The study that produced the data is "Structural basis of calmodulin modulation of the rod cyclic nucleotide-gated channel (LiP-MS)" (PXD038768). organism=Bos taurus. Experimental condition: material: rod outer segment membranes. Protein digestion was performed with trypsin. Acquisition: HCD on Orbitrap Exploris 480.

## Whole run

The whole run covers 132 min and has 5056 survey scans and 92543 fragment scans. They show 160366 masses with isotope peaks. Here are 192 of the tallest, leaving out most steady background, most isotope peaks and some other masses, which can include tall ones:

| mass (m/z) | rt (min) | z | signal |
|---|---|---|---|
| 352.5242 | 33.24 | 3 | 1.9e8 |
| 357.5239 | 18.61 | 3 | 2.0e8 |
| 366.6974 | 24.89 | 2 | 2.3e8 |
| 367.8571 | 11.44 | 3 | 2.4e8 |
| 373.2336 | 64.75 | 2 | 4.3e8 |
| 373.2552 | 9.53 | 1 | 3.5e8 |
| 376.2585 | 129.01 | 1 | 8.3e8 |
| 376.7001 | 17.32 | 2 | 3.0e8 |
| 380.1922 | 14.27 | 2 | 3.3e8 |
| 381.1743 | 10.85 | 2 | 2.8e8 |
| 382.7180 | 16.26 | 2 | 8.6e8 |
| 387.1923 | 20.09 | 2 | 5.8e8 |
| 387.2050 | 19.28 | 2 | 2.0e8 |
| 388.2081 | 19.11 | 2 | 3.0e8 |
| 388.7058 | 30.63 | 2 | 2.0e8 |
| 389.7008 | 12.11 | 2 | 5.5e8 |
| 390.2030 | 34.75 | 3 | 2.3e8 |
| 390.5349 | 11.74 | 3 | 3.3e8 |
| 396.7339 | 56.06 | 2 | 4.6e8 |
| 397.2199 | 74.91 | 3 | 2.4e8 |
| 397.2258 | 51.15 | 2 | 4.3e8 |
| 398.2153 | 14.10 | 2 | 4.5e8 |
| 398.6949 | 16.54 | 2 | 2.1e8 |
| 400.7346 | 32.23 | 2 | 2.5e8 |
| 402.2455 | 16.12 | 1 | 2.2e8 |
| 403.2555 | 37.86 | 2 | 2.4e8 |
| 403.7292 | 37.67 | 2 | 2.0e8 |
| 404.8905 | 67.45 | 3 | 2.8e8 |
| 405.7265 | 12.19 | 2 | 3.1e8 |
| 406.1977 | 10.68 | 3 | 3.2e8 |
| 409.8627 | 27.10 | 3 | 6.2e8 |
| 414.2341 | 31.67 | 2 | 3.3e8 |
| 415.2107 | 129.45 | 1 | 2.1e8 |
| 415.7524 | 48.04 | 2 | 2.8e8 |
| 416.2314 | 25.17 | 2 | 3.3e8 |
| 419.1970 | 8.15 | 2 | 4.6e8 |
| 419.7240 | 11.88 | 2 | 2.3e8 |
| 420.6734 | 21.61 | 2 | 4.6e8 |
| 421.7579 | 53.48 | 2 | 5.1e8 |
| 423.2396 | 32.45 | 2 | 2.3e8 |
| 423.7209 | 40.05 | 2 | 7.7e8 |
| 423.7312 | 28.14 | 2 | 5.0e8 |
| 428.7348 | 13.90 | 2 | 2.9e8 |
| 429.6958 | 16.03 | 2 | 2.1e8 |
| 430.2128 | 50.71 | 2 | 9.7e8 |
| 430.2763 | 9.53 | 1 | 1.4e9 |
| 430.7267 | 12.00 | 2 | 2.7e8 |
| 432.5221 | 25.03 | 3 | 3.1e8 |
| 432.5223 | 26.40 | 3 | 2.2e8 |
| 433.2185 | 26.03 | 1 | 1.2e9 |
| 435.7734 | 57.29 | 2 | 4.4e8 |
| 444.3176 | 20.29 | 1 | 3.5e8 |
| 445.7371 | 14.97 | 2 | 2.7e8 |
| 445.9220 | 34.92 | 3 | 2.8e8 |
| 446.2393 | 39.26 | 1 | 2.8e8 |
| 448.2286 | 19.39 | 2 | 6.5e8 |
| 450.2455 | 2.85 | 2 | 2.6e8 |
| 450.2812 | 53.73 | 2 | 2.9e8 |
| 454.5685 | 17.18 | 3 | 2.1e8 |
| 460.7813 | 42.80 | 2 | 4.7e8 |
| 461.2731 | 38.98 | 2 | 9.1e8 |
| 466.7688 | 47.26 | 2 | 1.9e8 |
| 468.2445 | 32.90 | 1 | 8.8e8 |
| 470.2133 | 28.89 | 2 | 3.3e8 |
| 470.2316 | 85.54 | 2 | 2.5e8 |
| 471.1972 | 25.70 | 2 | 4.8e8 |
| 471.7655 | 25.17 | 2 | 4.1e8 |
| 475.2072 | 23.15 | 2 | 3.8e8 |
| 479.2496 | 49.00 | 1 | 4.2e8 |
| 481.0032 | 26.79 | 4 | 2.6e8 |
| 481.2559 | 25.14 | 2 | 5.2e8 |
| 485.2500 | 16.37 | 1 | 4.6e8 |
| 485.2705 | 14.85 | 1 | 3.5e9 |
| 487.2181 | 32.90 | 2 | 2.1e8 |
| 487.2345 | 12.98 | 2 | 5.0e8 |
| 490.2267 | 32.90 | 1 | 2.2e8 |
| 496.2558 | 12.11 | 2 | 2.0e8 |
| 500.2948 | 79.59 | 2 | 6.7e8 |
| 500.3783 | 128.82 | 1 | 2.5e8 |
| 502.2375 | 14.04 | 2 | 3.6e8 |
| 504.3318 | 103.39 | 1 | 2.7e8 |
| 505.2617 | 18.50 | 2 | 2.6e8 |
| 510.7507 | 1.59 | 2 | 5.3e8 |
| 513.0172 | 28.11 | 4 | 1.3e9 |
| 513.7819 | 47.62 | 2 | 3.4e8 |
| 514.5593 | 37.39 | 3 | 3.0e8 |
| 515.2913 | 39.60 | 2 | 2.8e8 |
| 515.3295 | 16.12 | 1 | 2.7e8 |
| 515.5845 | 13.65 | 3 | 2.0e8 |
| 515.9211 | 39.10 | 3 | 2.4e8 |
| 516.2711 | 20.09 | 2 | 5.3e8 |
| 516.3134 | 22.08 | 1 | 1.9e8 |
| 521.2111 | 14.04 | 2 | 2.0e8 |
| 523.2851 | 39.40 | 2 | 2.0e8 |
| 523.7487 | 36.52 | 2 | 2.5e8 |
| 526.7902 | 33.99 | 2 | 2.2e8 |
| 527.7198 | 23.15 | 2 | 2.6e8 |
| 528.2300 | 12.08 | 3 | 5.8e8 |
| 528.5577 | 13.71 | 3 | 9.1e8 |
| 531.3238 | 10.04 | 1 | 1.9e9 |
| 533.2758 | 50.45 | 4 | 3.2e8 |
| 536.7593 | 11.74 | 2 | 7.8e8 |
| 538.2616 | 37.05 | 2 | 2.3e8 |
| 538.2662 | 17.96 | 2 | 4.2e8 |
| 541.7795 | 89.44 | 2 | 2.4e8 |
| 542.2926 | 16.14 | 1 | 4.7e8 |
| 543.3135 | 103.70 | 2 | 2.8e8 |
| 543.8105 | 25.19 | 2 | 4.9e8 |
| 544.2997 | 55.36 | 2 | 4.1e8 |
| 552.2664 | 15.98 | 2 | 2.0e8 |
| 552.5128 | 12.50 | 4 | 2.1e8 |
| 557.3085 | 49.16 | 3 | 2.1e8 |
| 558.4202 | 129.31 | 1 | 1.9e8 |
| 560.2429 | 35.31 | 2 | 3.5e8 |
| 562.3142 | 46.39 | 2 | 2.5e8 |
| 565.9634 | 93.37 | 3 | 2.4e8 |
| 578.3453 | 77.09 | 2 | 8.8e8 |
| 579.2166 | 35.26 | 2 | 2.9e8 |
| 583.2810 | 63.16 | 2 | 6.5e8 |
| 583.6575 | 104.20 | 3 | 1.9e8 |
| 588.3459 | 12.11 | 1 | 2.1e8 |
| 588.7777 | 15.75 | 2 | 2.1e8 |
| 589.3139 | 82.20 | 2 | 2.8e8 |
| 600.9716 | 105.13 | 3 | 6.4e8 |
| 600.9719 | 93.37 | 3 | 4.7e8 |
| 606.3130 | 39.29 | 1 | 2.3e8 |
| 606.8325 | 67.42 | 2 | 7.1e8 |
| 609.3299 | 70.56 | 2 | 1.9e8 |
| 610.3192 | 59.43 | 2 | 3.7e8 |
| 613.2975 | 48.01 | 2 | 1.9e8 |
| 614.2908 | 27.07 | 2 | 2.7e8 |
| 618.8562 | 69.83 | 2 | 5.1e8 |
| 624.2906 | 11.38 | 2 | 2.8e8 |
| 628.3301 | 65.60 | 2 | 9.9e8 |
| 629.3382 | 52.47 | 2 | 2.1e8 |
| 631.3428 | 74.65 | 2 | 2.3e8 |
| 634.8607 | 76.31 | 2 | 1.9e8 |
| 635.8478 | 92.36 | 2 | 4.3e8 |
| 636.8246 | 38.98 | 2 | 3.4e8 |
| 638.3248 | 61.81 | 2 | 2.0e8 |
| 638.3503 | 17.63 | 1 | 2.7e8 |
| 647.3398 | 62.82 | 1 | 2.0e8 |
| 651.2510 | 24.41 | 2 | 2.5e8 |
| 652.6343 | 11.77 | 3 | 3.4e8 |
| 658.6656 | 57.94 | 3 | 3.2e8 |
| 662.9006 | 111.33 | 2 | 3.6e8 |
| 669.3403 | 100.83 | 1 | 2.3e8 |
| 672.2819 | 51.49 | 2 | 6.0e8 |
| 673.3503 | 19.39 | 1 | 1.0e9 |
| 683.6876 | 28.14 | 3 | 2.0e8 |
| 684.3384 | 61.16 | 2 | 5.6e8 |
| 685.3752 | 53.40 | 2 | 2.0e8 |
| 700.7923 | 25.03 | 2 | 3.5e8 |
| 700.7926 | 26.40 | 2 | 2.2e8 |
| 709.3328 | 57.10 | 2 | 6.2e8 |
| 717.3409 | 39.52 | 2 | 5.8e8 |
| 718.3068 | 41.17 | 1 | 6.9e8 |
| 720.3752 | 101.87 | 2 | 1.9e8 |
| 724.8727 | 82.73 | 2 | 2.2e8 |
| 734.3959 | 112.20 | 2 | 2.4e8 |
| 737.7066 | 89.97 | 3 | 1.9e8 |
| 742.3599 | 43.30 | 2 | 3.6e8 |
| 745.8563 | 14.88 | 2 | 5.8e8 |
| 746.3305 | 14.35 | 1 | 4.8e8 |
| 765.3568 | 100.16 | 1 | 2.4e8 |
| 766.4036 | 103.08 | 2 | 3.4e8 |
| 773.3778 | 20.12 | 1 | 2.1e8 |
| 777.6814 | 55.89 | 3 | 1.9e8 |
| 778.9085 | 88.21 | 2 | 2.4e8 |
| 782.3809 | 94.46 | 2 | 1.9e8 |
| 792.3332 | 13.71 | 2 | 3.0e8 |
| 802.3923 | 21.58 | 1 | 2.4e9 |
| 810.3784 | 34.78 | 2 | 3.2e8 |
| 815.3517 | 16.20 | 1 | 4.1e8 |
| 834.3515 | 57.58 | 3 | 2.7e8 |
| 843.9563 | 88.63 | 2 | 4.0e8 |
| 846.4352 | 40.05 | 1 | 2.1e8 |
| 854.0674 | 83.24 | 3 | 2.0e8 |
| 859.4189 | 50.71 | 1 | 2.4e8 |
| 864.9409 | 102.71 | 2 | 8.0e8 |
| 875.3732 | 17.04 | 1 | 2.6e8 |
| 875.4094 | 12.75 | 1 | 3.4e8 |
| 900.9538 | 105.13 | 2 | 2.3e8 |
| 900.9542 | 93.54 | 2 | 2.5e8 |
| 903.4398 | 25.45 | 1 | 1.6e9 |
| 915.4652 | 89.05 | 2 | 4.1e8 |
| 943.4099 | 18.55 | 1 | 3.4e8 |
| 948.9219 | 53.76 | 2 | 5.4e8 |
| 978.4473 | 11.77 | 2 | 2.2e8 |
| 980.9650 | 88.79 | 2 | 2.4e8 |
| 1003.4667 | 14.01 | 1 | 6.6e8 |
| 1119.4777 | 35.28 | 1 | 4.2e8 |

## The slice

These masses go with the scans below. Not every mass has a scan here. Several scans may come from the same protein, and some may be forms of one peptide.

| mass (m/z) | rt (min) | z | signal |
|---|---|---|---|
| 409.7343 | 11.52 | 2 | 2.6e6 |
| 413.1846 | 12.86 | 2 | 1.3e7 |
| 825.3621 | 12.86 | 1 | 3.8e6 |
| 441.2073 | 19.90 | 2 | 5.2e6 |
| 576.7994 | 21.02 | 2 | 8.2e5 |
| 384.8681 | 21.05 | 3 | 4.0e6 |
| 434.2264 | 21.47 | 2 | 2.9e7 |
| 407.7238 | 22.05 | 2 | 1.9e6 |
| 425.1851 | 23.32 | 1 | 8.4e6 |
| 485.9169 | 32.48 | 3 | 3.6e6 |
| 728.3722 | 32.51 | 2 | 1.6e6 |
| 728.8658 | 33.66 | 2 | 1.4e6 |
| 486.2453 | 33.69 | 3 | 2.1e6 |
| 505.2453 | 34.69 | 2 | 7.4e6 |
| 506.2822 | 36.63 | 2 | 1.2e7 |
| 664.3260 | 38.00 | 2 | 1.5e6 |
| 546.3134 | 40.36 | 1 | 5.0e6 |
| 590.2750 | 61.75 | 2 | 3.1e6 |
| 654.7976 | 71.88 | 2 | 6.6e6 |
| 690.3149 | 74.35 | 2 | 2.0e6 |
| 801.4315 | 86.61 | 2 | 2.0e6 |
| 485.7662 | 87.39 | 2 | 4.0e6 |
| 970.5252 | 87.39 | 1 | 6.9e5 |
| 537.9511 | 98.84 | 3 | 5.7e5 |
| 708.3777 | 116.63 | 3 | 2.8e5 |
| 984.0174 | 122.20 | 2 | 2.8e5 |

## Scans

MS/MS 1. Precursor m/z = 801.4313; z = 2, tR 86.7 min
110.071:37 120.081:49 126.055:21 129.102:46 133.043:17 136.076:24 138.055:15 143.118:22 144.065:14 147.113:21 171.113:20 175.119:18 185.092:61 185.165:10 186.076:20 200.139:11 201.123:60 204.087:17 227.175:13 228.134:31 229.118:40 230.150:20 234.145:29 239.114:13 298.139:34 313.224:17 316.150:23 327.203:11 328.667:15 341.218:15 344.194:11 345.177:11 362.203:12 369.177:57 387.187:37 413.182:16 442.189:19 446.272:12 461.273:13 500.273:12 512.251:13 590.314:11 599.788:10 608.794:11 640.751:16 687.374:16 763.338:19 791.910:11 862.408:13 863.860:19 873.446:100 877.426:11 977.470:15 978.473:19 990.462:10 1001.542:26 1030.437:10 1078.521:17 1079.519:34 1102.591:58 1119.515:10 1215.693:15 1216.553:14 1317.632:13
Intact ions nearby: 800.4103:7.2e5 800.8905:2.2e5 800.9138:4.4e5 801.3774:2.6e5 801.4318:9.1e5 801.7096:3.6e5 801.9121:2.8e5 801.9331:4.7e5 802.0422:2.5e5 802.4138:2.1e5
Call: DLSAITKPWEVQSK
Confidence: firm, 99%
From: Rod cGMP-specific 3',5'-cyclic phosphodiesterase subunit beta (PDE6B, P23439) (or a close relative)
Fragment matches: y1-18 = 129.102, y1 = 147.113, VQ-28 internal = 200.139, a2 = 201.123, VQ internal = 228.134, b2 = 229.118, TK internal = 230.150, y2 = 234.145, b3-18 = 298.139, b3 = 316.150, TKP internal = 327.203, y3-18 = 344.194, y3-17 = 345.177, y3 = 362.203, b4-18 = 369.177, b4 = 387.187, PWE internal = 413.182, y4 = 461.273, b5 = 500.273, PWEV internal = 512.251, y5 = 590.314, y12^2 = 687.374, y7 = 873.446, y8 = 1001.542, y9 = 1102.591

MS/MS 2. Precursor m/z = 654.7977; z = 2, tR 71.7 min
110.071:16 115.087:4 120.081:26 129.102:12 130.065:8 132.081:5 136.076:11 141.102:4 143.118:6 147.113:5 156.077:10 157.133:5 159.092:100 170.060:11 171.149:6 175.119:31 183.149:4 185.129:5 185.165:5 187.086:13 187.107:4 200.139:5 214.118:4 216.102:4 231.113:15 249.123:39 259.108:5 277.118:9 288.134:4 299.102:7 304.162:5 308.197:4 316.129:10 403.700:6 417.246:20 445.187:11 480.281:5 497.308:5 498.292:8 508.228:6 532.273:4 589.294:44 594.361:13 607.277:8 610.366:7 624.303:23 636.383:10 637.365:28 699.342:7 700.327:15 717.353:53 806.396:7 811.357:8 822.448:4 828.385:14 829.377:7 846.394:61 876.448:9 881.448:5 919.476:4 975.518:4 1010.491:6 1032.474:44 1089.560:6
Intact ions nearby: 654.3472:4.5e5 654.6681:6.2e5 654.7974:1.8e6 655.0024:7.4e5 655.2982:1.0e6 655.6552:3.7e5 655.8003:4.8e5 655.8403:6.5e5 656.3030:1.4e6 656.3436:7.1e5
Call: EFWEQGDLER
Confidence: firm, 99%
From: Rod cGMP-specific 3',5'-cyclic phosphodiesterase subunit beta (PDE6B, P23439) (or a close relative)
Fragment matches: immonium F = 120.081, immonium W = 159.092, y1 = 175.119, a2 = 249.123, b2-18 = 259.108, b2 = 277.118, WE-28 internal = 288.134, y2 = 304.162, WE internal = 316.129, y3 = 417.246, b3-18 = 445.187, y8-17^2 = 508.228, y4 = 532.273, y5 = 589.294, y6-18 = 699.342, y6-17 = 700.327, y6 = 717.353, y7-18 = 828.385, y7 = 846.394, y8 = 1032.474

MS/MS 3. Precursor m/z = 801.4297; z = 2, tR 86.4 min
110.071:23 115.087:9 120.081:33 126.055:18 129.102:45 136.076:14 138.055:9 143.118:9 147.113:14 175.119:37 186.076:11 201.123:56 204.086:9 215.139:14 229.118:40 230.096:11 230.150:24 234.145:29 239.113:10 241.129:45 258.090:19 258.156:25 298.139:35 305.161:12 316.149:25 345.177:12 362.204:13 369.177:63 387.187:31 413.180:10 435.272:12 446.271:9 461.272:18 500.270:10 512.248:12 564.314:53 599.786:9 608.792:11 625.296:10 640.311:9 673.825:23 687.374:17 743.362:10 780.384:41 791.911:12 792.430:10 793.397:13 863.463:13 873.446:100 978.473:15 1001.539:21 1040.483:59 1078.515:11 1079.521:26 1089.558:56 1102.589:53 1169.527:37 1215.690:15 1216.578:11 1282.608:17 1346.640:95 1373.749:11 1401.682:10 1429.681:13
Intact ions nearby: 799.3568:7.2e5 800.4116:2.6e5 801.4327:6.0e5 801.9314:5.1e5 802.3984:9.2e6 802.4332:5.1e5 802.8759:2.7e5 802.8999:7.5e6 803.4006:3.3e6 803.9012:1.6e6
The same precursor as scan 1 and at about the same time. Recurring here: that scan's y1, y2, y3, y4, y7, y8, y9 and y12^2.
Call: DLSAITKPWEVQSK
Confidence: firm, 99%
From: Rod cGMP-specific 3',5'-cyclic phosphodiesterase subunit beta (PDE6B, P23439) (or a close relative)
Fragment matches: y1-18 = 129.102, y1 = 147.113, a2 = 201.123, b2 = 229.118, y2 = 234.145, b3-18 = 298.139, b3 = 316.149, y3-17 = 345.177, y3 = 362.204, b4-18 = 369.177, b4 = 387.187, PWE internal = 413.180, y4 = 461.272, b5 = 500.270, PWEV internal = 512.248, PWEVQ internal = 640.311, y12^2 = 687.374, precursor-18^2 = 792.430, y7 = 873.446, y8 = 1001.539, y9 = 1102.589, y12 = 1373.749

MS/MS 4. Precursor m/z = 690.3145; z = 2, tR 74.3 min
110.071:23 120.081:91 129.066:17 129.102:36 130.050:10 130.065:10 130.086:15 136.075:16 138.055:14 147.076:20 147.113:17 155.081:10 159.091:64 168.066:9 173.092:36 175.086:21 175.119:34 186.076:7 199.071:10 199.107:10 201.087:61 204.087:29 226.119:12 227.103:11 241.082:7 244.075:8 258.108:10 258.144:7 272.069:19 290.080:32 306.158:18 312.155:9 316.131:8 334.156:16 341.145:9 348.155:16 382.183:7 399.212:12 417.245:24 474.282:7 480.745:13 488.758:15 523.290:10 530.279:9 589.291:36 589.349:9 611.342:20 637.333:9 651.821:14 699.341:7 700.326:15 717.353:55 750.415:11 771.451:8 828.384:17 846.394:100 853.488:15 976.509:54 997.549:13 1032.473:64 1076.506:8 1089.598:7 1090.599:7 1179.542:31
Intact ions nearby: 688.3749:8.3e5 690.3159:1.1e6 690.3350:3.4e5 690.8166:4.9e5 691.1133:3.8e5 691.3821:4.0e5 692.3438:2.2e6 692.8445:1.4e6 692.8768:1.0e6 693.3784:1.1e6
Against scan 2, this peptide measures about 71.03 Da heavier. Shared peaks include that scan's y1, y3, y5, y6, y7 and y8. Shifted by that mass: scan 2's b2 to 348.155 (b3 here).
Call: AEFWEQGDLER
Confidence: firm, 99%
From: Rod cGMP-specific 3',5'-cyclic phosphodiesterase subunit beta (PDE6B, P23439) (or a close relative)
Fragment matches: immonium F = 120.081, immonium W = 159.091, a2 = 173.092, y1 = 175.119, b2 = 201.087, EQ internal = 258.108, FW-28 internal = 306.158, WE internal = 316.131, FW internal = 334.156, b3 = 348.155, y3 = 417.245, y5 = 589.291, y6-18 = 699.341, y6-17 = 700.326, y6 = 717.353, y7-18 = 828.384, y7 = 846.394, y8 = 1032.473, y9 = 1179.542

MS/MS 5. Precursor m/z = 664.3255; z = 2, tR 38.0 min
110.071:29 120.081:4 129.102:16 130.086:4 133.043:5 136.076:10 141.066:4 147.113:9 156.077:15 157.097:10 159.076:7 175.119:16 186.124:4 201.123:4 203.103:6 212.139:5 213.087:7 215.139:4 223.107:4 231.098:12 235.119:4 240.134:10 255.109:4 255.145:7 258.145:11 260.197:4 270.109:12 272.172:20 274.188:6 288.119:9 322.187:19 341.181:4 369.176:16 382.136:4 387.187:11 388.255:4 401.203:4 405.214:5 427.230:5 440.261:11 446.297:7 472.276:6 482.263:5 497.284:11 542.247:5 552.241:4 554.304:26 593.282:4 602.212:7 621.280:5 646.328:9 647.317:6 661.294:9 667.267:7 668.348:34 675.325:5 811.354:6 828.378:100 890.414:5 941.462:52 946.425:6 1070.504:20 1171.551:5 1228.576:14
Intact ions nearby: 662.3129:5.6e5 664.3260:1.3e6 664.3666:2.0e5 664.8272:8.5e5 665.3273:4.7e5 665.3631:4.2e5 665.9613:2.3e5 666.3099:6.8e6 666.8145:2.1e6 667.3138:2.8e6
Call: VGTEIC[Carbamidomethyl]NGGPAPR
Confidence: firm, 99%
From: Rod cGMP-specific 3',5'-cyclic phosphodiesterase subunit beta (PDE6B, P23439)
Fragment matches: a2 = 129.102, immonium C(cam) = 133.043, GT-18 internal = 141.066, b2 = 157.097, GT internal = 159.076, y1 = 175.119, TE-28 internal = 203.103, TE-18 internal = 213.087, TE internal = 231.098, b3-18 = 240.134, y2-17 = 255.145, b3 = 258.145, GTE-18 internal = 270.109, y2 = 272.172, GTE internal = 288.119, b4-18 = 369.176, b4 = 387.187, GTEI internal = 401.203, y4 = 440.261, b5-18 = 482.263, y5 = 497.284, y6 = 554.304, y7 = 668.348, y8-17 = 811.354, y8 = 828.378, y9 = 941.462, y10 = 1070.504, y11 = 1171.551, y12 = 1228.576

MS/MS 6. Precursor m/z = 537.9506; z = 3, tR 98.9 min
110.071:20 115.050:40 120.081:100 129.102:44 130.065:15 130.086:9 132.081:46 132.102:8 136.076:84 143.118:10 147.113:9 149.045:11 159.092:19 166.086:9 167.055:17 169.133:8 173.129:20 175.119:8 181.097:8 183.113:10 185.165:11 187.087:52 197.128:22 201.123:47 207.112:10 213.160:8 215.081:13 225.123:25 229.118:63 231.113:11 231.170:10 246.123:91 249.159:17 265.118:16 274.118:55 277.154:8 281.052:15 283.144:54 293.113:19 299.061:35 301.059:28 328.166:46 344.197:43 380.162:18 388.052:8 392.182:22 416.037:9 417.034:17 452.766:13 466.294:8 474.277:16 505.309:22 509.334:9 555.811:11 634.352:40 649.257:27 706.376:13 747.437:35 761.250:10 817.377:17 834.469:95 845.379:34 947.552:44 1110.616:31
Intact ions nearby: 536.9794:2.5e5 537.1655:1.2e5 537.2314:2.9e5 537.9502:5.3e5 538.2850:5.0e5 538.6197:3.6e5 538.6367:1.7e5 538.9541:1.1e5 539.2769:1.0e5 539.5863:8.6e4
Call: SWVEYLSLETTRK
Confidence: firm, 99%
From: Rod cGMP-specific 3',5'-cyclic phosphodiesterase subunit beta (PDE6B, P23439)
Fragment matches: y1-18 = 129.102, y1-17 = 130.086, immonium Y = 136.076, y1 = 147.113, immonium W = 159.092, a2 = 246.123, b2 = 274.118, VEY internal = 392.182, y8^2 = 474.277, y4 = 505.309, y9^2 = 555.811, y5 = 634.352, y6 = 747.437, y7 = 834.469, y8 = 947.552, y9 = 1110.616

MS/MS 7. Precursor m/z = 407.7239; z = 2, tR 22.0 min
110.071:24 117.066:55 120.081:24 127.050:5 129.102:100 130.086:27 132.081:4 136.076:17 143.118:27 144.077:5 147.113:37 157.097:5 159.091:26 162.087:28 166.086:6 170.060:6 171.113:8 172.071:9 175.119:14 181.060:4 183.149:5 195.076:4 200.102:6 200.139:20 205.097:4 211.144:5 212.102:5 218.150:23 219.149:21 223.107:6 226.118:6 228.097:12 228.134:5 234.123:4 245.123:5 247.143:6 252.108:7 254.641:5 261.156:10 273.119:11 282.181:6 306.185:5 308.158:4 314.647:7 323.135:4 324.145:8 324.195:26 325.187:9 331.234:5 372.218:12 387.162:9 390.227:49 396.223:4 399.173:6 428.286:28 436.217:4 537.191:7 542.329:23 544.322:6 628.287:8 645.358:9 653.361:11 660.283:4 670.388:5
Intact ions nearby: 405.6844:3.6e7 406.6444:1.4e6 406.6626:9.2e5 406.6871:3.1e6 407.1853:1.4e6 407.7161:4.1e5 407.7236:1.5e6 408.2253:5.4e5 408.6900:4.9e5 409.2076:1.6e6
Call: [Carbamidomethyl]-SQNPLAK
Confidence: good, 90%
From: Rod cGMP-specific 3',5'-cyclic phosphodiesterase subunit beta (PDE6B, P23439) (or a close relative)
Fragment matches: a1 = 117.066, y1-18 = 129.102, y1-17 = 130.086, y1 = 147.113, y2-18 = 200.139, y2 = 218.150, a2 = 245.123, b2 = 273.119, PLA internal = 282.181, NPL internal = 325.187, y3 = 331.234, b3 = 387.162, NPLA internal = 396.223, y4 = 428.286, y5 = 542.329, y6-17 = 653.361, y6 = 670.388

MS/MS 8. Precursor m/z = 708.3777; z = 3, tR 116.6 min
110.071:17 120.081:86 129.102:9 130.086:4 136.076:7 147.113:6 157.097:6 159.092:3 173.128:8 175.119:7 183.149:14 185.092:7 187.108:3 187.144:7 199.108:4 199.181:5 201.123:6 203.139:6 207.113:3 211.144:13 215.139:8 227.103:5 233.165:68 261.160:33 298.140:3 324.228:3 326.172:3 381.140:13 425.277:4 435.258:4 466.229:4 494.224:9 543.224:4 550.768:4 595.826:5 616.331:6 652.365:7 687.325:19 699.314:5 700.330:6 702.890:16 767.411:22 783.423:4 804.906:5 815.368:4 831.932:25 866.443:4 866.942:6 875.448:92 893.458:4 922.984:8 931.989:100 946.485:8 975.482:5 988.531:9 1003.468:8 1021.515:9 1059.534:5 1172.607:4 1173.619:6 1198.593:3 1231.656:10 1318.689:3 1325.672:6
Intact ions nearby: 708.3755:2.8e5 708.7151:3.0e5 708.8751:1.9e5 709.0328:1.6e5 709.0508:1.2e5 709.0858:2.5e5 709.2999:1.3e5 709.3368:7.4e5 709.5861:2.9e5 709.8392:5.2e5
Call: FLLSEETLNIYQNLNRR
Confidence: firm, 99%
From: Rod cGMP-specific 3',5'-cyclic phosphodiesterase subunit beta (PDE6B, P23439)
Fragment matches: immonium F = 120.081, immonium Y = 136.076, LS-28 internal = 173.128, y1 = 175.119, TL-28 internal = 187.144, LS internal = 201.123, TL internal = 215.139, a2 = 233.165, b2 = 261.160, y9^2 = 595.826, y10^2 = 652.365, y11^2 = 702.890, y12^2 = 767.411, y6-17 = 783.423, y13^2 = 831.932, y14-18^2 = 866.443, y14-17^2 = 866.942, y14^2 = 875.448, y15-18^2 = 922.984, y15^2 = 931.989, y7-17 = 946.485, y16^2 = 988.531, y9-17 = 1173.619

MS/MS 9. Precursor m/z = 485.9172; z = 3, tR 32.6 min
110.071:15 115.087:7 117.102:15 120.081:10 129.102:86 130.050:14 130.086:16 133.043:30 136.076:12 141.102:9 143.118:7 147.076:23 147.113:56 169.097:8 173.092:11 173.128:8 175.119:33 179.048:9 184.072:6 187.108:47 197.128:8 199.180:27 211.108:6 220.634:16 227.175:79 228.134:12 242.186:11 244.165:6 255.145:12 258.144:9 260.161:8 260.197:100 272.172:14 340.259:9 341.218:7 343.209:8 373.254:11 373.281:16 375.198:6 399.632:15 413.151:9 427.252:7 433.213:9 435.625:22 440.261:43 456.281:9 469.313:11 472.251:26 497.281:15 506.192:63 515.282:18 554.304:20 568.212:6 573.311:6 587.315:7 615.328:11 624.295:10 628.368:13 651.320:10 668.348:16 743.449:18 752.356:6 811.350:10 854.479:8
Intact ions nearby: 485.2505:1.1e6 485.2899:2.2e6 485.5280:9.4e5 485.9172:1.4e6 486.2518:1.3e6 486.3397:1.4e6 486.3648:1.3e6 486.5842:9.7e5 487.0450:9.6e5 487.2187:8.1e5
Compared with scan 5, the neutral mass is about 128.09 Da heavier. Shared peaks include scan 5's y1, y2, y4, y5, y6 and y7. Shifted by that mass: that scan's b4 to 515.282 (b5 here).
Call: KVGTEIC[Carbamidomethyl]NGGPAPR
Confidence: firm, 99%
From: Rod cGMP-specific 3',5'-cyclic phosphodiesterase subunit beta (PDE6B, P23439)
Fragment matches: immonium C(cam) = 133.043, y1 = 175.119, y4^2 = 220.634, y2-17 = 255.145, b5^2 = 258.144, y2 = 272.172, y3 = 343.209, y4 = 440.261, y5 = 497.281, b5 = 515.282, y6 = 554.304, b6 = 628.368, y7-17 = 651.320, y7 = 668.348, y8-17 = 811.350

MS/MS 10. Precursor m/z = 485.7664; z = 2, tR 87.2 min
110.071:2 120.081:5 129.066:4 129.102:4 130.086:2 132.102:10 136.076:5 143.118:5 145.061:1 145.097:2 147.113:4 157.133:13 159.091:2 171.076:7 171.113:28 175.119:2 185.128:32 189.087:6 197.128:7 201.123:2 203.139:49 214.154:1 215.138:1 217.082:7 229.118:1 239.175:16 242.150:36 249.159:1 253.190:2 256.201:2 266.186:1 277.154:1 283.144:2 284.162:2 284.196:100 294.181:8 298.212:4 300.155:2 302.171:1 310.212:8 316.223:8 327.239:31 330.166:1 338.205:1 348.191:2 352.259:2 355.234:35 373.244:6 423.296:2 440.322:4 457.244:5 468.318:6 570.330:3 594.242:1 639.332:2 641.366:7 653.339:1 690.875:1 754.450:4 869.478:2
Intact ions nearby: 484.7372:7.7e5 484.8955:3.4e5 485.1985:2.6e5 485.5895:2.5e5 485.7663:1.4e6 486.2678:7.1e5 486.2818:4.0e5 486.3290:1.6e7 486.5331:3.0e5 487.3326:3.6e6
Call: TDLALYFK
Confidence: good, 90%
From: Rod cGMP-specific 3',5'-cyclic phosphodiesterase subunit beta (PDE6B, P23439) (or a close relative)
Fragment matches: immonium F = 120.081, y1-18 = 129.102, y1-17 = 130.086, immonium Y = 136.076, y1 = 147.113, a2 = 189.087, b2 = 217.082, y2-17 = 277.154, y2 = 294.181, a3 = 302.171, b3 = 330.166, y3 = 457.244, y4 = 570.330, y5 = 641.366, y6 = 754.450, y7 = 869.478

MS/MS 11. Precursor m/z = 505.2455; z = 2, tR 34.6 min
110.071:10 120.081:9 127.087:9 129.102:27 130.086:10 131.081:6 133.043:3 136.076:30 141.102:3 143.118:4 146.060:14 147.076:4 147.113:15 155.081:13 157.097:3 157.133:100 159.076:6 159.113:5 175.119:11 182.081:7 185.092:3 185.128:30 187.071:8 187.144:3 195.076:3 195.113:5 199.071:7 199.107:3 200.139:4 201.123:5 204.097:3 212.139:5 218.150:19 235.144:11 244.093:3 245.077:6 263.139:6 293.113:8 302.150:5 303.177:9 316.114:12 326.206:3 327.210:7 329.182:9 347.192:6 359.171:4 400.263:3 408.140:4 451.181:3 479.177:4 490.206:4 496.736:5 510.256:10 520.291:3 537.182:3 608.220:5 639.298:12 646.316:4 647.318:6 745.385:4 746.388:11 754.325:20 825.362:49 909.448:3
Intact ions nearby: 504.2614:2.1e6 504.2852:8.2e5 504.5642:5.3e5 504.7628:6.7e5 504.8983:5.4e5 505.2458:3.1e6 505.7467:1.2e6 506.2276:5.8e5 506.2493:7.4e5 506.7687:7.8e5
Call: ALADEYEAK
Confidence: firm, 99%
From: Rod cGMP-specific 3',5'-cyclic phosphodiesterase subunit beta (PDE6B, P23439)
Fragment matches: y1-18 = 129.102, y1-17 = 130.086, immonium Y = 136.076, y1 = 147.113, a2 = 157.133, AD-28 internal = 159.076, b2 = 185.128, AD internal = 187.071, y2-18 = 200.139, y2-17 = 201.123, y2 = 218.150, DE internal = 245.077, EY internal = 293.113, ADE internal = 316.114, y3-18 = 329.182, y3 = 347.192, DEY internal = 408.140, ADEY internal = 479.177, precursor-17^2 = 496.736, y4 = 510.256, DEYE internal = 537.182, y5 = 639.298, y6 = 754.325, y7 = 825.362

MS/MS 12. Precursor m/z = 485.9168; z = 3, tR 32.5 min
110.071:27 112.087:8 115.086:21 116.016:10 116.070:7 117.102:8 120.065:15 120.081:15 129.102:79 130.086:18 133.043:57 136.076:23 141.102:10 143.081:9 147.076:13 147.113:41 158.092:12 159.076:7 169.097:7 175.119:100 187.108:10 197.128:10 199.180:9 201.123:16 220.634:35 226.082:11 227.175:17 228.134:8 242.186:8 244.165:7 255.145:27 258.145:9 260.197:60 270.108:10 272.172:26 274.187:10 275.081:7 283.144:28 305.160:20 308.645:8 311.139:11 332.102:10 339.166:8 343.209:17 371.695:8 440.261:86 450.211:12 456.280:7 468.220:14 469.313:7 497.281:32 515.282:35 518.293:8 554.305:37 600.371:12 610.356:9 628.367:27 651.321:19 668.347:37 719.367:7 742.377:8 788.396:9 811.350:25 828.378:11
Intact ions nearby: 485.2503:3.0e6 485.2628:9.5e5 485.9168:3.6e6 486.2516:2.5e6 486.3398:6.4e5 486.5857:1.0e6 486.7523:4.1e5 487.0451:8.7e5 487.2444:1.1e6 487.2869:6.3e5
Same precursor as scan 9 and at about the same time. The peaks in common include scan 9's y1, y2, y3, y4, y4^2, y5, y6 and y7.
Call: KVGTEIC[Carbamidomethyl]NGGPAPR
Confidence: firm, 99%
From: Rod cGMP-specific 3',5'-cyclic phosphodiesterase subunit beta (PDE6B, P23439)
Fragment matches: immonium R-17 = 112.087, immonium C(cam) = 133.043, PA-28 internal = 141.102, y1-17 = 158.092, GT internal = 159.076, PA internal = 169.097, y1 = 175.119, y4^2 = 220.634, y2-17 = 255.145, b5^2 = 258.145, y2 = 272.172, C[Carbamidomethyl]N internal = 275.081, C[Carbamidomethyl]NG internal = 332.102, y3 = 343.209, y4 = 440.261, y5 = 497.281, b5 = 515.282, y6 = 554.305, a6 = 600.371, b6-18 = 610.356, b6 = 628.367, y7-17 = 651.321, y7 = 668.347, b7 = 788.396, y8-17 = 811.350, y8 = 828.378

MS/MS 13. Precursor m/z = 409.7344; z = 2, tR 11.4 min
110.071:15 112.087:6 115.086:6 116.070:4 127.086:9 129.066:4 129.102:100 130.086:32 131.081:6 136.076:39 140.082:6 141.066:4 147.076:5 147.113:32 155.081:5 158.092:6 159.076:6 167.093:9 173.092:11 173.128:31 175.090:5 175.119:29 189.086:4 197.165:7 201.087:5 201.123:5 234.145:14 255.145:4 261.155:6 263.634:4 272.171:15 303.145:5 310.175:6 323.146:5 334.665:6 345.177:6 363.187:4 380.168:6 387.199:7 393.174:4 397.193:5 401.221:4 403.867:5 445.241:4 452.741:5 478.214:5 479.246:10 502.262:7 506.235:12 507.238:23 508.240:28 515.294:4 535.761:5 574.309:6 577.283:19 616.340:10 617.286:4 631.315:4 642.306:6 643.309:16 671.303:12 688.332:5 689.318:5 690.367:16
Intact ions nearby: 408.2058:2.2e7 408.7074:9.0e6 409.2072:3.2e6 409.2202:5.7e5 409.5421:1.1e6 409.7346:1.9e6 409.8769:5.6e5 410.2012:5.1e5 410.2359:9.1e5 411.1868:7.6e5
Call: KIVDESK
Confidence: firm, 99%
From: Rod cGMP-specific 3',5'-cyclic phosphodiesterase subunit beta (PDE6B, P23439)
Fragment matches: y1-18 = 129.102, y1-17 = 130.086, y1 = 147.113, y2 = 234.145, y3-18 = 345.177, y3 = 363.187, precursor-17^2 = 401.221, y4 = 478.214, y5 = 577.283, y6 = 690.367

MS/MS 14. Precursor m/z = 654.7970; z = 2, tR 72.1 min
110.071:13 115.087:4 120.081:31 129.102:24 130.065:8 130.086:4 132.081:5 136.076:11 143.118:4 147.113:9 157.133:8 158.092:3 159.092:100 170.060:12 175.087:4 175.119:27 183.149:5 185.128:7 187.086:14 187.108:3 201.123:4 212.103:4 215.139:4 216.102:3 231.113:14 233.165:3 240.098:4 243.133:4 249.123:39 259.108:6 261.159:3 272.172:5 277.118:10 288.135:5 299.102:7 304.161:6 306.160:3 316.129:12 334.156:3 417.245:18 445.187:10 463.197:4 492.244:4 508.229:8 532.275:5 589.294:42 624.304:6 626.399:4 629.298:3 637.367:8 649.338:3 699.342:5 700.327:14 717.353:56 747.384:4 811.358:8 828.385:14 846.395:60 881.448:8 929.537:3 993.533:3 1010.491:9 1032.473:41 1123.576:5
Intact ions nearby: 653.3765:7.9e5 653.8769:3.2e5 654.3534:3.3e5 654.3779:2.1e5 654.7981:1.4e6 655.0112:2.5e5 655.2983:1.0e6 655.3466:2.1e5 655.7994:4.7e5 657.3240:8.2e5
The same precursor as scan 2 and at about the same time. Shared peaks include that scan's y1, y2, y3, y4, y5, y6, y7 and y8.
Call: EFWEQGDLER
Confidence: firm, 99%
From: Rod cGMP-specific 3',5'-cyclic phosphodiesterase subunit beta (PDE6B, P23439) (or a close relative)
Fragment matches: immonium F = 120.081, y1-17 = 158.092, immonium W = 159.092, y1 = 175.119, LE-28 internal = 215.139, LE internal = 243.133, a2 = 249.123, b2-18 = 259.108, b2 = 277.118, WE-28 internal = 288.135, y2 = 304.161, FW-28 internal = 306.160, WE internal = 316.129, FW internal = 334.156, y3 = 417.245, b3-18 = 445.187, b3 = 463.197, y8-17^2 = 508.229, y4 = 532.275, y5 = 589.294, y6-18 = 699.342, y6-17 = 700.327, y6 = 717.353, y7-18 = 828.385, y7 = 846.395, y8 = 1032.473

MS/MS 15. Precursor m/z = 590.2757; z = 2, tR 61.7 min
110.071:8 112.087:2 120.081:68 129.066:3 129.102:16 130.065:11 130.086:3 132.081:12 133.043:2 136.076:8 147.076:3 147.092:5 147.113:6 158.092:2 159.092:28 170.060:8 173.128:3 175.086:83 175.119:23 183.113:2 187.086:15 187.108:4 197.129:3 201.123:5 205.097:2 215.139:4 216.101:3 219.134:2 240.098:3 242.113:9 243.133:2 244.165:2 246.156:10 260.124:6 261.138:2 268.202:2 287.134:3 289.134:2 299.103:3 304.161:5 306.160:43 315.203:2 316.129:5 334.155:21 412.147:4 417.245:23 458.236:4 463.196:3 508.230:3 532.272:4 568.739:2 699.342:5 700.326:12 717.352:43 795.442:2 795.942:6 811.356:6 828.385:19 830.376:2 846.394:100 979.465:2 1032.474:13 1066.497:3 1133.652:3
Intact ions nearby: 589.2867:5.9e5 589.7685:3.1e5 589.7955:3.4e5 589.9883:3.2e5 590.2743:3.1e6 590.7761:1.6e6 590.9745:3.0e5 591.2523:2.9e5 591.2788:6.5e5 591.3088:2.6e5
Compared with scan 14, the neutral mass is about 129.04 Da lighter. Recurring here: scan 14's y1, y2, y3, y4, y6, y7 and y8. Shifted by that mass: scan 14's b3 to 334.155 (b2 here).
Call: FWEQGDLER
Confidence: firm, 99%
From: Rod cGMP-specific 3',5'-cyclic phosphodiesterase subunit beta (PDE6B, P23439) (or a close relative)
Fragment matches: immonium R-17 = 112.087, immonium F = 120.081, y1-17 = 158.092, immonium W = 159.092, y1 = 175.119, LE-28 internal = 215.139, LE internal = 243.133, y2-17 = 287.134, y2 = 304.161, a2 = 306.160, WE internal = 316.129, b2 = 334.155, y3 = 417.245, b3 = 463.196, y8-17^2 = 508.230, y4 = 532.272, y6-18 = 699.342, y6-17 = 700.326, y6 = 717.352, y7-18 = 828.385, y7 = 846.394, y8 = 1032.474

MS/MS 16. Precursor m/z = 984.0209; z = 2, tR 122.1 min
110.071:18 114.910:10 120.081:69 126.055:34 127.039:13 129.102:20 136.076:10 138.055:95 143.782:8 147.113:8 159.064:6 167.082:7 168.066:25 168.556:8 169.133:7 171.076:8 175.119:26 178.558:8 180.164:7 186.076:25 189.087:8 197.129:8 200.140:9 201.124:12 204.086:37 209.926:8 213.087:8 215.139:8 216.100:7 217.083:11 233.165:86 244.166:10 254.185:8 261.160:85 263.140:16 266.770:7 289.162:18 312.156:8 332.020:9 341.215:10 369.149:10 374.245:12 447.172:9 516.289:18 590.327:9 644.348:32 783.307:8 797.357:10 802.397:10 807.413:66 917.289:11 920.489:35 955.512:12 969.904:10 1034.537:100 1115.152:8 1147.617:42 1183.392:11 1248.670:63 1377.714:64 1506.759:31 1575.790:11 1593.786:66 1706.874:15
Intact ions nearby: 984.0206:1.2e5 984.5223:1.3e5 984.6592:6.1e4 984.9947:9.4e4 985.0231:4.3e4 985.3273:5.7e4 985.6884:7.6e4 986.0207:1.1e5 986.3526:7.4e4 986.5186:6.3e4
Call: FLLSEETLNIYQNLNR
Confidence: good, 90%
From: Rod cGMP-specific 3',5'-cyclic phosphodiesterase subunit beta (PDE6B, P23439)
Fragment matches: immonium F = 120.081, immonium Y = 136.076, y1 = 175.119, SE-28 internal = 189.087, TL-18 internal = 197.129, LS internal = 201.124, TL internal = 215.139, SE internal = 217.083, a2 = 233.165, b2 = 261.160, y2 = 289.162, b3 = 374.245, SEET internal = 447.172, y4 = 516.289, y5 = 644.348, b7-18 = 802.397, y6 = 807.413, y7 = 920.489, y8 = 1034.537, y9 = 1147.617, y10 = 1248.670, y11 = 1377.714, y12 = 1506.759, y13-18 = 1575.790, y13 = 1593.786, y14 = 1706.874

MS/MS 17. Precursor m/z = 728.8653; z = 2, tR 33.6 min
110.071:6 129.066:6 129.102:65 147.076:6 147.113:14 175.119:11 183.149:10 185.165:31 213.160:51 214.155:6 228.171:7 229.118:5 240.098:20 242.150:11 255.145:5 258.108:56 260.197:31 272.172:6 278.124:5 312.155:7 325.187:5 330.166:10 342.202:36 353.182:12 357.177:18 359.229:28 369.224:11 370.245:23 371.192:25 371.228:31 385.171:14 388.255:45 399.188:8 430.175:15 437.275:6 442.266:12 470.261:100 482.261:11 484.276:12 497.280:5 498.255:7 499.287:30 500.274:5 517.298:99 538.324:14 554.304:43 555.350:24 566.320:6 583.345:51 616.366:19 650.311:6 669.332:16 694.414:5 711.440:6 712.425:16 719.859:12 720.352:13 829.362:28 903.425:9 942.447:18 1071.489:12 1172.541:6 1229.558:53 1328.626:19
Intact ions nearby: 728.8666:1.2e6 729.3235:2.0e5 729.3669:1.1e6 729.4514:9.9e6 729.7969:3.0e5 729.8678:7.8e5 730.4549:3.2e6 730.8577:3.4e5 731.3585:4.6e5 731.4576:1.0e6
Compared with scan 9, the neutral mass is about 0.99 Da heavier. Recurring here: scan 9's y1, y2, y5 and y6. Moved by the same mass: that scan's y7 to 669.332.
Call: KVGTEIC[Carbamidomethyl]N[Deamidated]GGPAPR
Confidence: firm, 99%
From: Rod cGMP-specific 3',5'-cyclic phosphodiesterase subunit beta (PDE6B, P23439)
Fragment matches: y1 = 175.119, b2 = 228.171, y2-17 = 255.145, y2 = 272.172, y5 = 497.280, b5-17 = 498.255, y6 = 554.304, y7 = 669.332, precursor-18^2 = 719.859, precursor-17^2 = 720.352, y8 = 829.362, b8 = 903.425, y9 = 942.447, y10 = 1071.489, y11 = 1172.541, y12 = 1229.558, y13 = 1328.626

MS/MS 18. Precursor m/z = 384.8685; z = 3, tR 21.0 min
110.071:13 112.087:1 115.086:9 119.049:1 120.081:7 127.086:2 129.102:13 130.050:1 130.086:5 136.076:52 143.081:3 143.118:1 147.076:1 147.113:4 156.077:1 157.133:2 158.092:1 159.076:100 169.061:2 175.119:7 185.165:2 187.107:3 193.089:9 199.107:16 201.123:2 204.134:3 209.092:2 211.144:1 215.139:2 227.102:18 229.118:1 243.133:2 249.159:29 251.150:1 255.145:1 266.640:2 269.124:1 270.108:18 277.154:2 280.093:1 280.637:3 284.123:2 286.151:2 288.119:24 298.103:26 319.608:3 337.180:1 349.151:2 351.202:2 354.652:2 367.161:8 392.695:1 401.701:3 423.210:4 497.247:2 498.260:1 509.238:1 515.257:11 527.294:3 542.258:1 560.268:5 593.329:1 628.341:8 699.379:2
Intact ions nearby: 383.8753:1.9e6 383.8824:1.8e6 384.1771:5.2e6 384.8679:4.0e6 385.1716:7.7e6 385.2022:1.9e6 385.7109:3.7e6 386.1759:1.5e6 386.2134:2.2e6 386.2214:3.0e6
Call: ERHHLEFGK
Confidence: good, 90%
From: Rod cGMP-specific 3',5'-cyclic phosphodiesterase subunit beta (PDE6B, P23439) (or a close relative)
Fragment matches: immonium H = 110.071, immonium R-17 = 112.087, immonium F = 120.081, y1-18 = 129.102, y1-17 = 130.086, y1 = 147.113, y2-17 = 187.107, y2 = 204.134, b2-17 = 269.124, b4^2 = 280.637, b2 = 286.151, b5^2 = 337.180, y3 = 351.202, b6-18^2 = 392.695, b6^2 = 401.701, b3 = 423.210, b4-18 = 542.258, b4 = 560.268, y5 = 593.329

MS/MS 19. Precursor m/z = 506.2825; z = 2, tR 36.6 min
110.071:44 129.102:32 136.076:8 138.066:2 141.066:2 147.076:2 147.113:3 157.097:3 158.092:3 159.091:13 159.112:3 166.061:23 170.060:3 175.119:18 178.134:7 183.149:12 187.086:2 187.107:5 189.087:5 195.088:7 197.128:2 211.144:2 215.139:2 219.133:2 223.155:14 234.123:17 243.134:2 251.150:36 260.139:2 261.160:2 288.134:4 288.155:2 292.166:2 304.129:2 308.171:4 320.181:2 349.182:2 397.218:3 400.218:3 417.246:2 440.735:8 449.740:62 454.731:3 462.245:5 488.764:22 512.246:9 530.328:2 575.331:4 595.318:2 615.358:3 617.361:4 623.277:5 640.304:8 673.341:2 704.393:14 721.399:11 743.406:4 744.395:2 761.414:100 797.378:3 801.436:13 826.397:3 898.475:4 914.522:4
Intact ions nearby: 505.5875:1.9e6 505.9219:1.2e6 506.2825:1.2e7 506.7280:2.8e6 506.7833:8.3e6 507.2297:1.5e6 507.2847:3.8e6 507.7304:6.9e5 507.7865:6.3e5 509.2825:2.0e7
Call: LHGSSILER
Confidence: firm, 99%
From: Rod cGMP-specific 3',5'-cyclic phosphodiesterase subunit beta (PDE6B, P23439) (or a close relative)
Fragment matches: immonium H = 110.071, y1-17 = 158.092, y1 = 175.119, HG internal = 195.088, LE-28 internal = 215.139, a2 = 223.155, LE internal = 243.134, b2 = 251.150, SSI internal = 288.155, b3 = 308.171, y3-17 = 400.218, y3 = 417.246, y8-18^2 = 440.735, y8^2 = 449.740, y4 = 530.328, b6 = 595.318, y5 = 617.361, y6 = 704.393, y7-18 = 743.406, y7-17 = 744.395, y7 = 761.414, y8 = 898.475

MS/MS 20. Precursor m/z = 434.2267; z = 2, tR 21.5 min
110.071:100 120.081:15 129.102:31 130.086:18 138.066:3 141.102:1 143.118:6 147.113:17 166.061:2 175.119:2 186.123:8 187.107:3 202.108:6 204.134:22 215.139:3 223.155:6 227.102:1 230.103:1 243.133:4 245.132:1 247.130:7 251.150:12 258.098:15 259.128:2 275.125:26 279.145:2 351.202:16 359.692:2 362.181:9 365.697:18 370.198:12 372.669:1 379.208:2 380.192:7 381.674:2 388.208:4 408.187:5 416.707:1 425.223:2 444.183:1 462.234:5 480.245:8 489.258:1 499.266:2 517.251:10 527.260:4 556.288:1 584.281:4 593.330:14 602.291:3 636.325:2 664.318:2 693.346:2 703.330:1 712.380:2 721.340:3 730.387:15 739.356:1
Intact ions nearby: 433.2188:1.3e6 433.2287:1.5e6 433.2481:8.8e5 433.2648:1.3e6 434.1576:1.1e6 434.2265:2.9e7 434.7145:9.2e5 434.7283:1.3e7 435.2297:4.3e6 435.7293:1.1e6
Relative to scan 18, this peptide measures about 285.14 Da lighter. Recurring here: scan 18's y1, y2, y3 and y5. Moved by the same mass, divided by the ion's charge: scan 18's b4 to 275.125 (b2 here), b6^2 to 259.128 (b4^2 here).
Call: HHLEFGK
Confidence: firm, 99%
From: Rod cGMP-specific 3',5'-cyclic phosphodiesterase subunit beta (PDE6B, P23439) (or a close relative)
Fragment matches: immonium H = 110.071, immonium F = 120.081, y1-18 = 129.102, y1-17 = 130.086, y1 = 147.113, y2-18 = 186.123, y2-17 = 187.107, y2 = 204.134, LE-28 internal = 215.139, HL-28 internal = 223.155, LE internal = 243.133, a2 = 247.130, HL internal = 251.150, b4^2 = 259.128, b2 = 275.125, y3 = 351.202, HLE-18 internal = 362.181, y6^2 = 365.697, b3-18 = 370.198, HLE internal = 380.192, b3 = 388.208, precursor-18^2 = 425.223, y4-18 = 462.234, y4 = 480.245, a4 = 489.258, b4 = 517.251, HLEF internal = 527.260, y5 = 593.330, a5 = 636.325, b5 = 664.318, a6 = 693.346, b6-18 = 703.330, y6-18 = 712.380, b6 = 721.340, y6 = 730.387

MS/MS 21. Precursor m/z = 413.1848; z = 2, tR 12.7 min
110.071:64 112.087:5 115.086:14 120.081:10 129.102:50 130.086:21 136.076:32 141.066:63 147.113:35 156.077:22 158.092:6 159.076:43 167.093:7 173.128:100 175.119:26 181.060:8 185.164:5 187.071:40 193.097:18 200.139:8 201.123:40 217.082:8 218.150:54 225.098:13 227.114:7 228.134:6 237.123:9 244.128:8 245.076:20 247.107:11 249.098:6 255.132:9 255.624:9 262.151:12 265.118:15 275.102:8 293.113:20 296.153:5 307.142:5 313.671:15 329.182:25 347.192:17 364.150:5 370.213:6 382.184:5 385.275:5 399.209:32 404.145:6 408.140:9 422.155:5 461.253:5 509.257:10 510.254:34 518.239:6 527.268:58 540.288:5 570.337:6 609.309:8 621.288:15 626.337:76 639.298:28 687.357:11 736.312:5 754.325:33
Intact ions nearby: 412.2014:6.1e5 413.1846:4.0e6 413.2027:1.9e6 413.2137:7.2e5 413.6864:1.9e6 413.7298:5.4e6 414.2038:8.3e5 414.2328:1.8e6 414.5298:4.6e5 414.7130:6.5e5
Compared with scan 11, the neutral mass is about 184.12 Da lighter. The peaks in common include scan 11's y1, y2, y3, y4, y5 and y6.
Call: ADEYEAK
Confidence: firm, 99%
From: Rod cGMP-specific 3',5'-cyclic phosphodiesterase subunit beta (PDE6B, P23439)
Fragment matches: y1-18 = 129.102, y1-17 = 130.086, immonium Y = 136.076, y1 = 147.113, a2 = 159.076, b2 = 187.071, y2-18 = 200.139, y2-17 = 201.123, y2 = 218.150, y3-18 = 329.182, y3 = 347.192, YEA internal = 364.150, EYE-18 internal = 404.145, DEY internal = 408.140, EYE internal = 422.155, y4 = 510.254, y5-18 = 621.288, y5 = 639.298, y6-18 = 736.312, y6 = 754.325

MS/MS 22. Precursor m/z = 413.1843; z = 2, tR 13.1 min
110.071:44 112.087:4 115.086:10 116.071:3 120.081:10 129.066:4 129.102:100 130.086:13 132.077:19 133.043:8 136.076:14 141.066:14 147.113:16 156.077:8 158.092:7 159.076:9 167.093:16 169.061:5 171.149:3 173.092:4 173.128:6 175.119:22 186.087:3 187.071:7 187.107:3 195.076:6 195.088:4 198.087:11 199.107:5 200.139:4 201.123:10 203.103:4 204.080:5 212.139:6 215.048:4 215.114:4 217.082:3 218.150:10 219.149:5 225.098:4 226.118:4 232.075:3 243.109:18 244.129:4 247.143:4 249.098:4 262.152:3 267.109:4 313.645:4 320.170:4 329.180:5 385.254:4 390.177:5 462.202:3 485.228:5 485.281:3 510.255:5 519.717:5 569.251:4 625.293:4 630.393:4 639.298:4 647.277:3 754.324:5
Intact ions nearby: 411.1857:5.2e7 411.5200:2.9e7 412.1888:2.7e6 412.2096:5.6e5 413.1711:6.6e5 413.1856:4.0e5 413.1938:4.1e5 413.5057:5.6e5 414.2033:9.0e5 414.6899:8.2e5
The same precursor as scan 21 and at about the same time. The peaks in common include scan 21's b2, y1, y2, y4, y5 and y6.
Call: ADEYEAK
Confidence: firm, 99%
From: Rod cGMP-specific 3',5'-cyclic phosphodiesterase subunit beta (PDE6B, P23439)
Fragment matches: y1-18 = 129.102, y1-17 = 130.086, immonium Y = 136.076, y1 = 147.113, a2 = 159.076, b2-18 = 169.061, b2 = 187.071, y2-18 = 200.139, y2-17 = 201.123, y2 = 218.150, y3-18 = 329.180, y4 = 510.255, y5 = 639.298, y6 = 754.324

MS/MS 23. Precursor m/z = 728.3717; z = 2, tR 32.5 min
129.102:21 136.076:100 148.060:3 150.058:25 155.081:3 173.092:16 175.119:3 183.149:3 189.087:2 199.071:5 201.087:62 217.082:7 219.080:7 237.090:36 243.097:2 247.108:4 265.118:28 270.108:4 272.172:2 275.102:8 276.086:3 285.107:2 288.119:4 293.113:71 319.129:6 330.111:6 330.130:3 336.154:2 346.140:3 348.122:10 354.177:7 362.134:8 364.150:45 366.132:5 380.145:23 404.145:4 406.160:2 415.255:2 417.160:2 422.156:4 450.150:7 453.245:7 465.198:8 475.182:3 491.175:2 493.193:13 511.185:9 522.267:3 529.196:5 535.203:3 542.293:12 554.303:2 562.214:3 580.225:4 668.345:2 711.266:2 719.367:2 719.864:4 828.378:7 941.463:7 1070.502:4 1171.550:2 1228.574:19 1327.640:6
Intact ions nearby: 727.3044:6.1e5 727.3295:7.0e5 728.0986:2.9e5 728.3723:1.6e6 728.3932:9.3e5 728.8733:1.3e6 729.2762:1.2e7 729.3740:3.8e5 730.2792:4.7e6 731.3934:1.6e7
Same neutral mass as scan 12, in a different charge state and at about the same time. Shared peaks include scan 12's y1, y2, y6, y7 and y8.
Call: KVGTEIC[Carbamidomethyl]NGGPAPR
Confidence: good, 90%
From: Rod cGMP-specific 3',5'-cyclic phosphodiesterase subunit beta (PDE6B, P23439)
Fragment matches: y1 = 175.119, y2 = 272.172, y6 = 554.303, y7 = 668.345, precursor-18^2 = 719.367, precursor-17^2 = 719.864, y8 = 828.378, y9 = 941.463, y10 = 1070.502, y11 = 1171.550, y12 = 1228.574, y13 = 1327.640

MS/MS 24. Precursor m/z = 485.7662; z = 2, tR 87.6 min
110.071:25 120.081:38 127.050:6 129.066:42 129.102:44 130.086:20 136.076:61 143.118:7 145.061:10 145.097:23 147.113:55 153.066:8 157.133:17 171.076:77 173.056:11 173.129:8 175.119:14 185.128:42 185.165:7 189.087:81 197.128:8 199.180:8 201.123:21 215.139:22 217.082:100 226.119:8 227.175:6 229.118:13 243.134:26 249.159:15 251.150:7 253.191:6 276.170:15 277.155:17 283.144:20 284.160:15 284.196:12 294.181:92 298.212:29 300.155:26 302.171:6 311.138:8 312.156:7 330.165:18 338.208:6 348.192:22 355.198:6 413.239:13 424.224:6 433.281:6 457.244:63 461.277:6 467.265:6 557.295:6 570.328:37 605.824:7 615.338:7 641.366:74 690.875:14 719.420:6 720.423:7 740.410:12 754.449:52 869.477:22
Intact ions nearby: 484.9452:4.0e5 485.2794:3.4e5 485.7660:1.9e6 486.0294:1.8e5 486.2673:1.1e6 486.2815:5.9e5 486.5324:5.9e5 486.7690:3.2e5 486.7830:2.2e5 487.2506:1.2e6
Same precursor as scan 10 and at about the same time. The peaks in common include scan 10's b3, y1, y2, y3, y4, y5, y6 and y7.
Call: TDLALYFK
Confidence: firm, 99%
From: Rod cGMP-specific 3',5'-cyclic phosphodiesterase subunit beta (PDE6B, P23439) (or a close relative)
Fragment matches: immonium F = 120.081, y1-18 = 129.102, y1-17 = 130.086, immonium Y = 136.076, y1 = 147.113, LA-28 internal = 157.133, LA internal = 185.128, a2 = 189.087, DL-28 internal = 201.123, b2 = 217.082, DL internal = 229.118, y2-18 = 276.170, y2-17 = 277.155, YF-28 internal = 283.144, y2 = 294.181, LAL internal = 298.212, DLA internal = 300.155, a3 = 302.171, YF internal = 311.138, b3-18 = 312.156, b3 = 330.165, ALY internal = 348.192, DLAL internal = 413.239, LYF internal = 424.224, y3 = 457.244, LALY internal = 461.277, y4 = 570.328, y5 = 641.366, y6 = 754.449, y7 = 869.477

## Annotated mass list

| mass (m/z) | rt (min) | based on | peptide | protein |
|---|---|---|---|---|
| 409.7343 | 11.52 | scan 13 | KIVDESK | PDE6B |
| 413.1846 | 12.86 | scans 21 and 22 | ADEYEAK | PDE6B |
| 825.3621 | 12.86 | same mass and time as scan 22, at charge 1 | ADEYEAK | PDE6B |
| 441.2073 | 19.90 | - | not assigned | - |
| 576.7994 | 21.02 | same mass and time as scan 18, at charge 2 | ERHHLEFGK | PDE6B (or a close relative) |
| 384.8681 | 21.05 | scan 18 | ERHHLEFGK | PDE6B (or a close relative) |
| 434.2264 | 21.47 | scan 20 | HHLEFGK | PDE6B (or a close relative) |
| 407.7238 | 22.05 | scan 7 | [Carbamidomethyl]-SQNPLAK | PDE6B (or a close relative) |
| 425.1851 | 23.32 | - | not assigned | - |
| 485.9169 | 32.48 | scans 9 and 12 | KVGTEIC[Carbamidomethyl]NGGPAPR | PDE6B |
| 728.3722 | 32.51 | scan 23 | KVGTEIC[Carbamidomethyl]NGGPAPR | PDE6B |
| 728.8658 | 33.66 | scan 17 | KVGTEIC[Carbamidomethyl]N[Deamidated]GGPAPR | PDE6B |
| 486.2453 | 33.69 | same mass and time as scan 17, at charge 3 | KVGTEIC[Carbamidomethyl]N[Deamidated]GGPAPR | PDE6B |
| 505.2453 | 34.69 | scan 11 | ALADEYEAK | PDE6B |
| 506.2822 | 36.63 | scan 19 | LHGSSILER | PDE6B (or a close relative) |
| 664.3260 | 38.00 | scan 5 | VGTEIC[Carbamidomethyl]NGGPAPR | PDE6B |
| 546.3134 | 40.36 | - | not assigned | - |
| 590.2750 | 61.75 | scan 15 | FWEQGDLER | PDE6B (or a close relative) |
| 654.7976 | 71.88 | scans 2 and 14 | EFWEQGDLER | PDE6B (or a close relative) |
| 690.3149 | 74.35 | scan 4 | AEFWEQGDLER | PDE6B (or a close relative) |
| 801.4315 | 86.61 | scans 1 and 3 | DLSAITKPWEVQSK | PDE6B (or a close relative) |
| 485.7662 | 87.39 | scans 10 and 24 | TDLALYFK | PDE6B (or a close relative) |
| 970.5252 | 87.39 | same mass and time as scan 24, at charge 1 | TDLALYFK | PDE6B (or a close relative) |
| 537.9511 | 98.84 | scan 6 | SWVEYLSLETTRK | PDE6B |
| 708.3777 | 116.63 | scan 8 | FLLSEETLNIYQNLNRR | PDE6B |
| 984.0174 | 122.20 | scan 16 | FLLSEETLNIYQNLNR | PDE6B |

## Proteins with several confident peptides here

- Scans 1, 2, 3, 4, 5, 6, 7, 8, 9, 10, 11, 12, 13, 14, 15, 16, 17, 18, 19, 20, 21, 22, 23 and 24: 17 peptides of Rod cGMP-specific 3',5'-cyclic phosphodiesterase subunit beta (PDE6B, P23439). These scans cover residues 612-651, 667-674, 681-687, 694-706, 718-731, 738-748, 809-817 and 833-846 of its 853 residues. 9 of the peptides could also come from a close relative.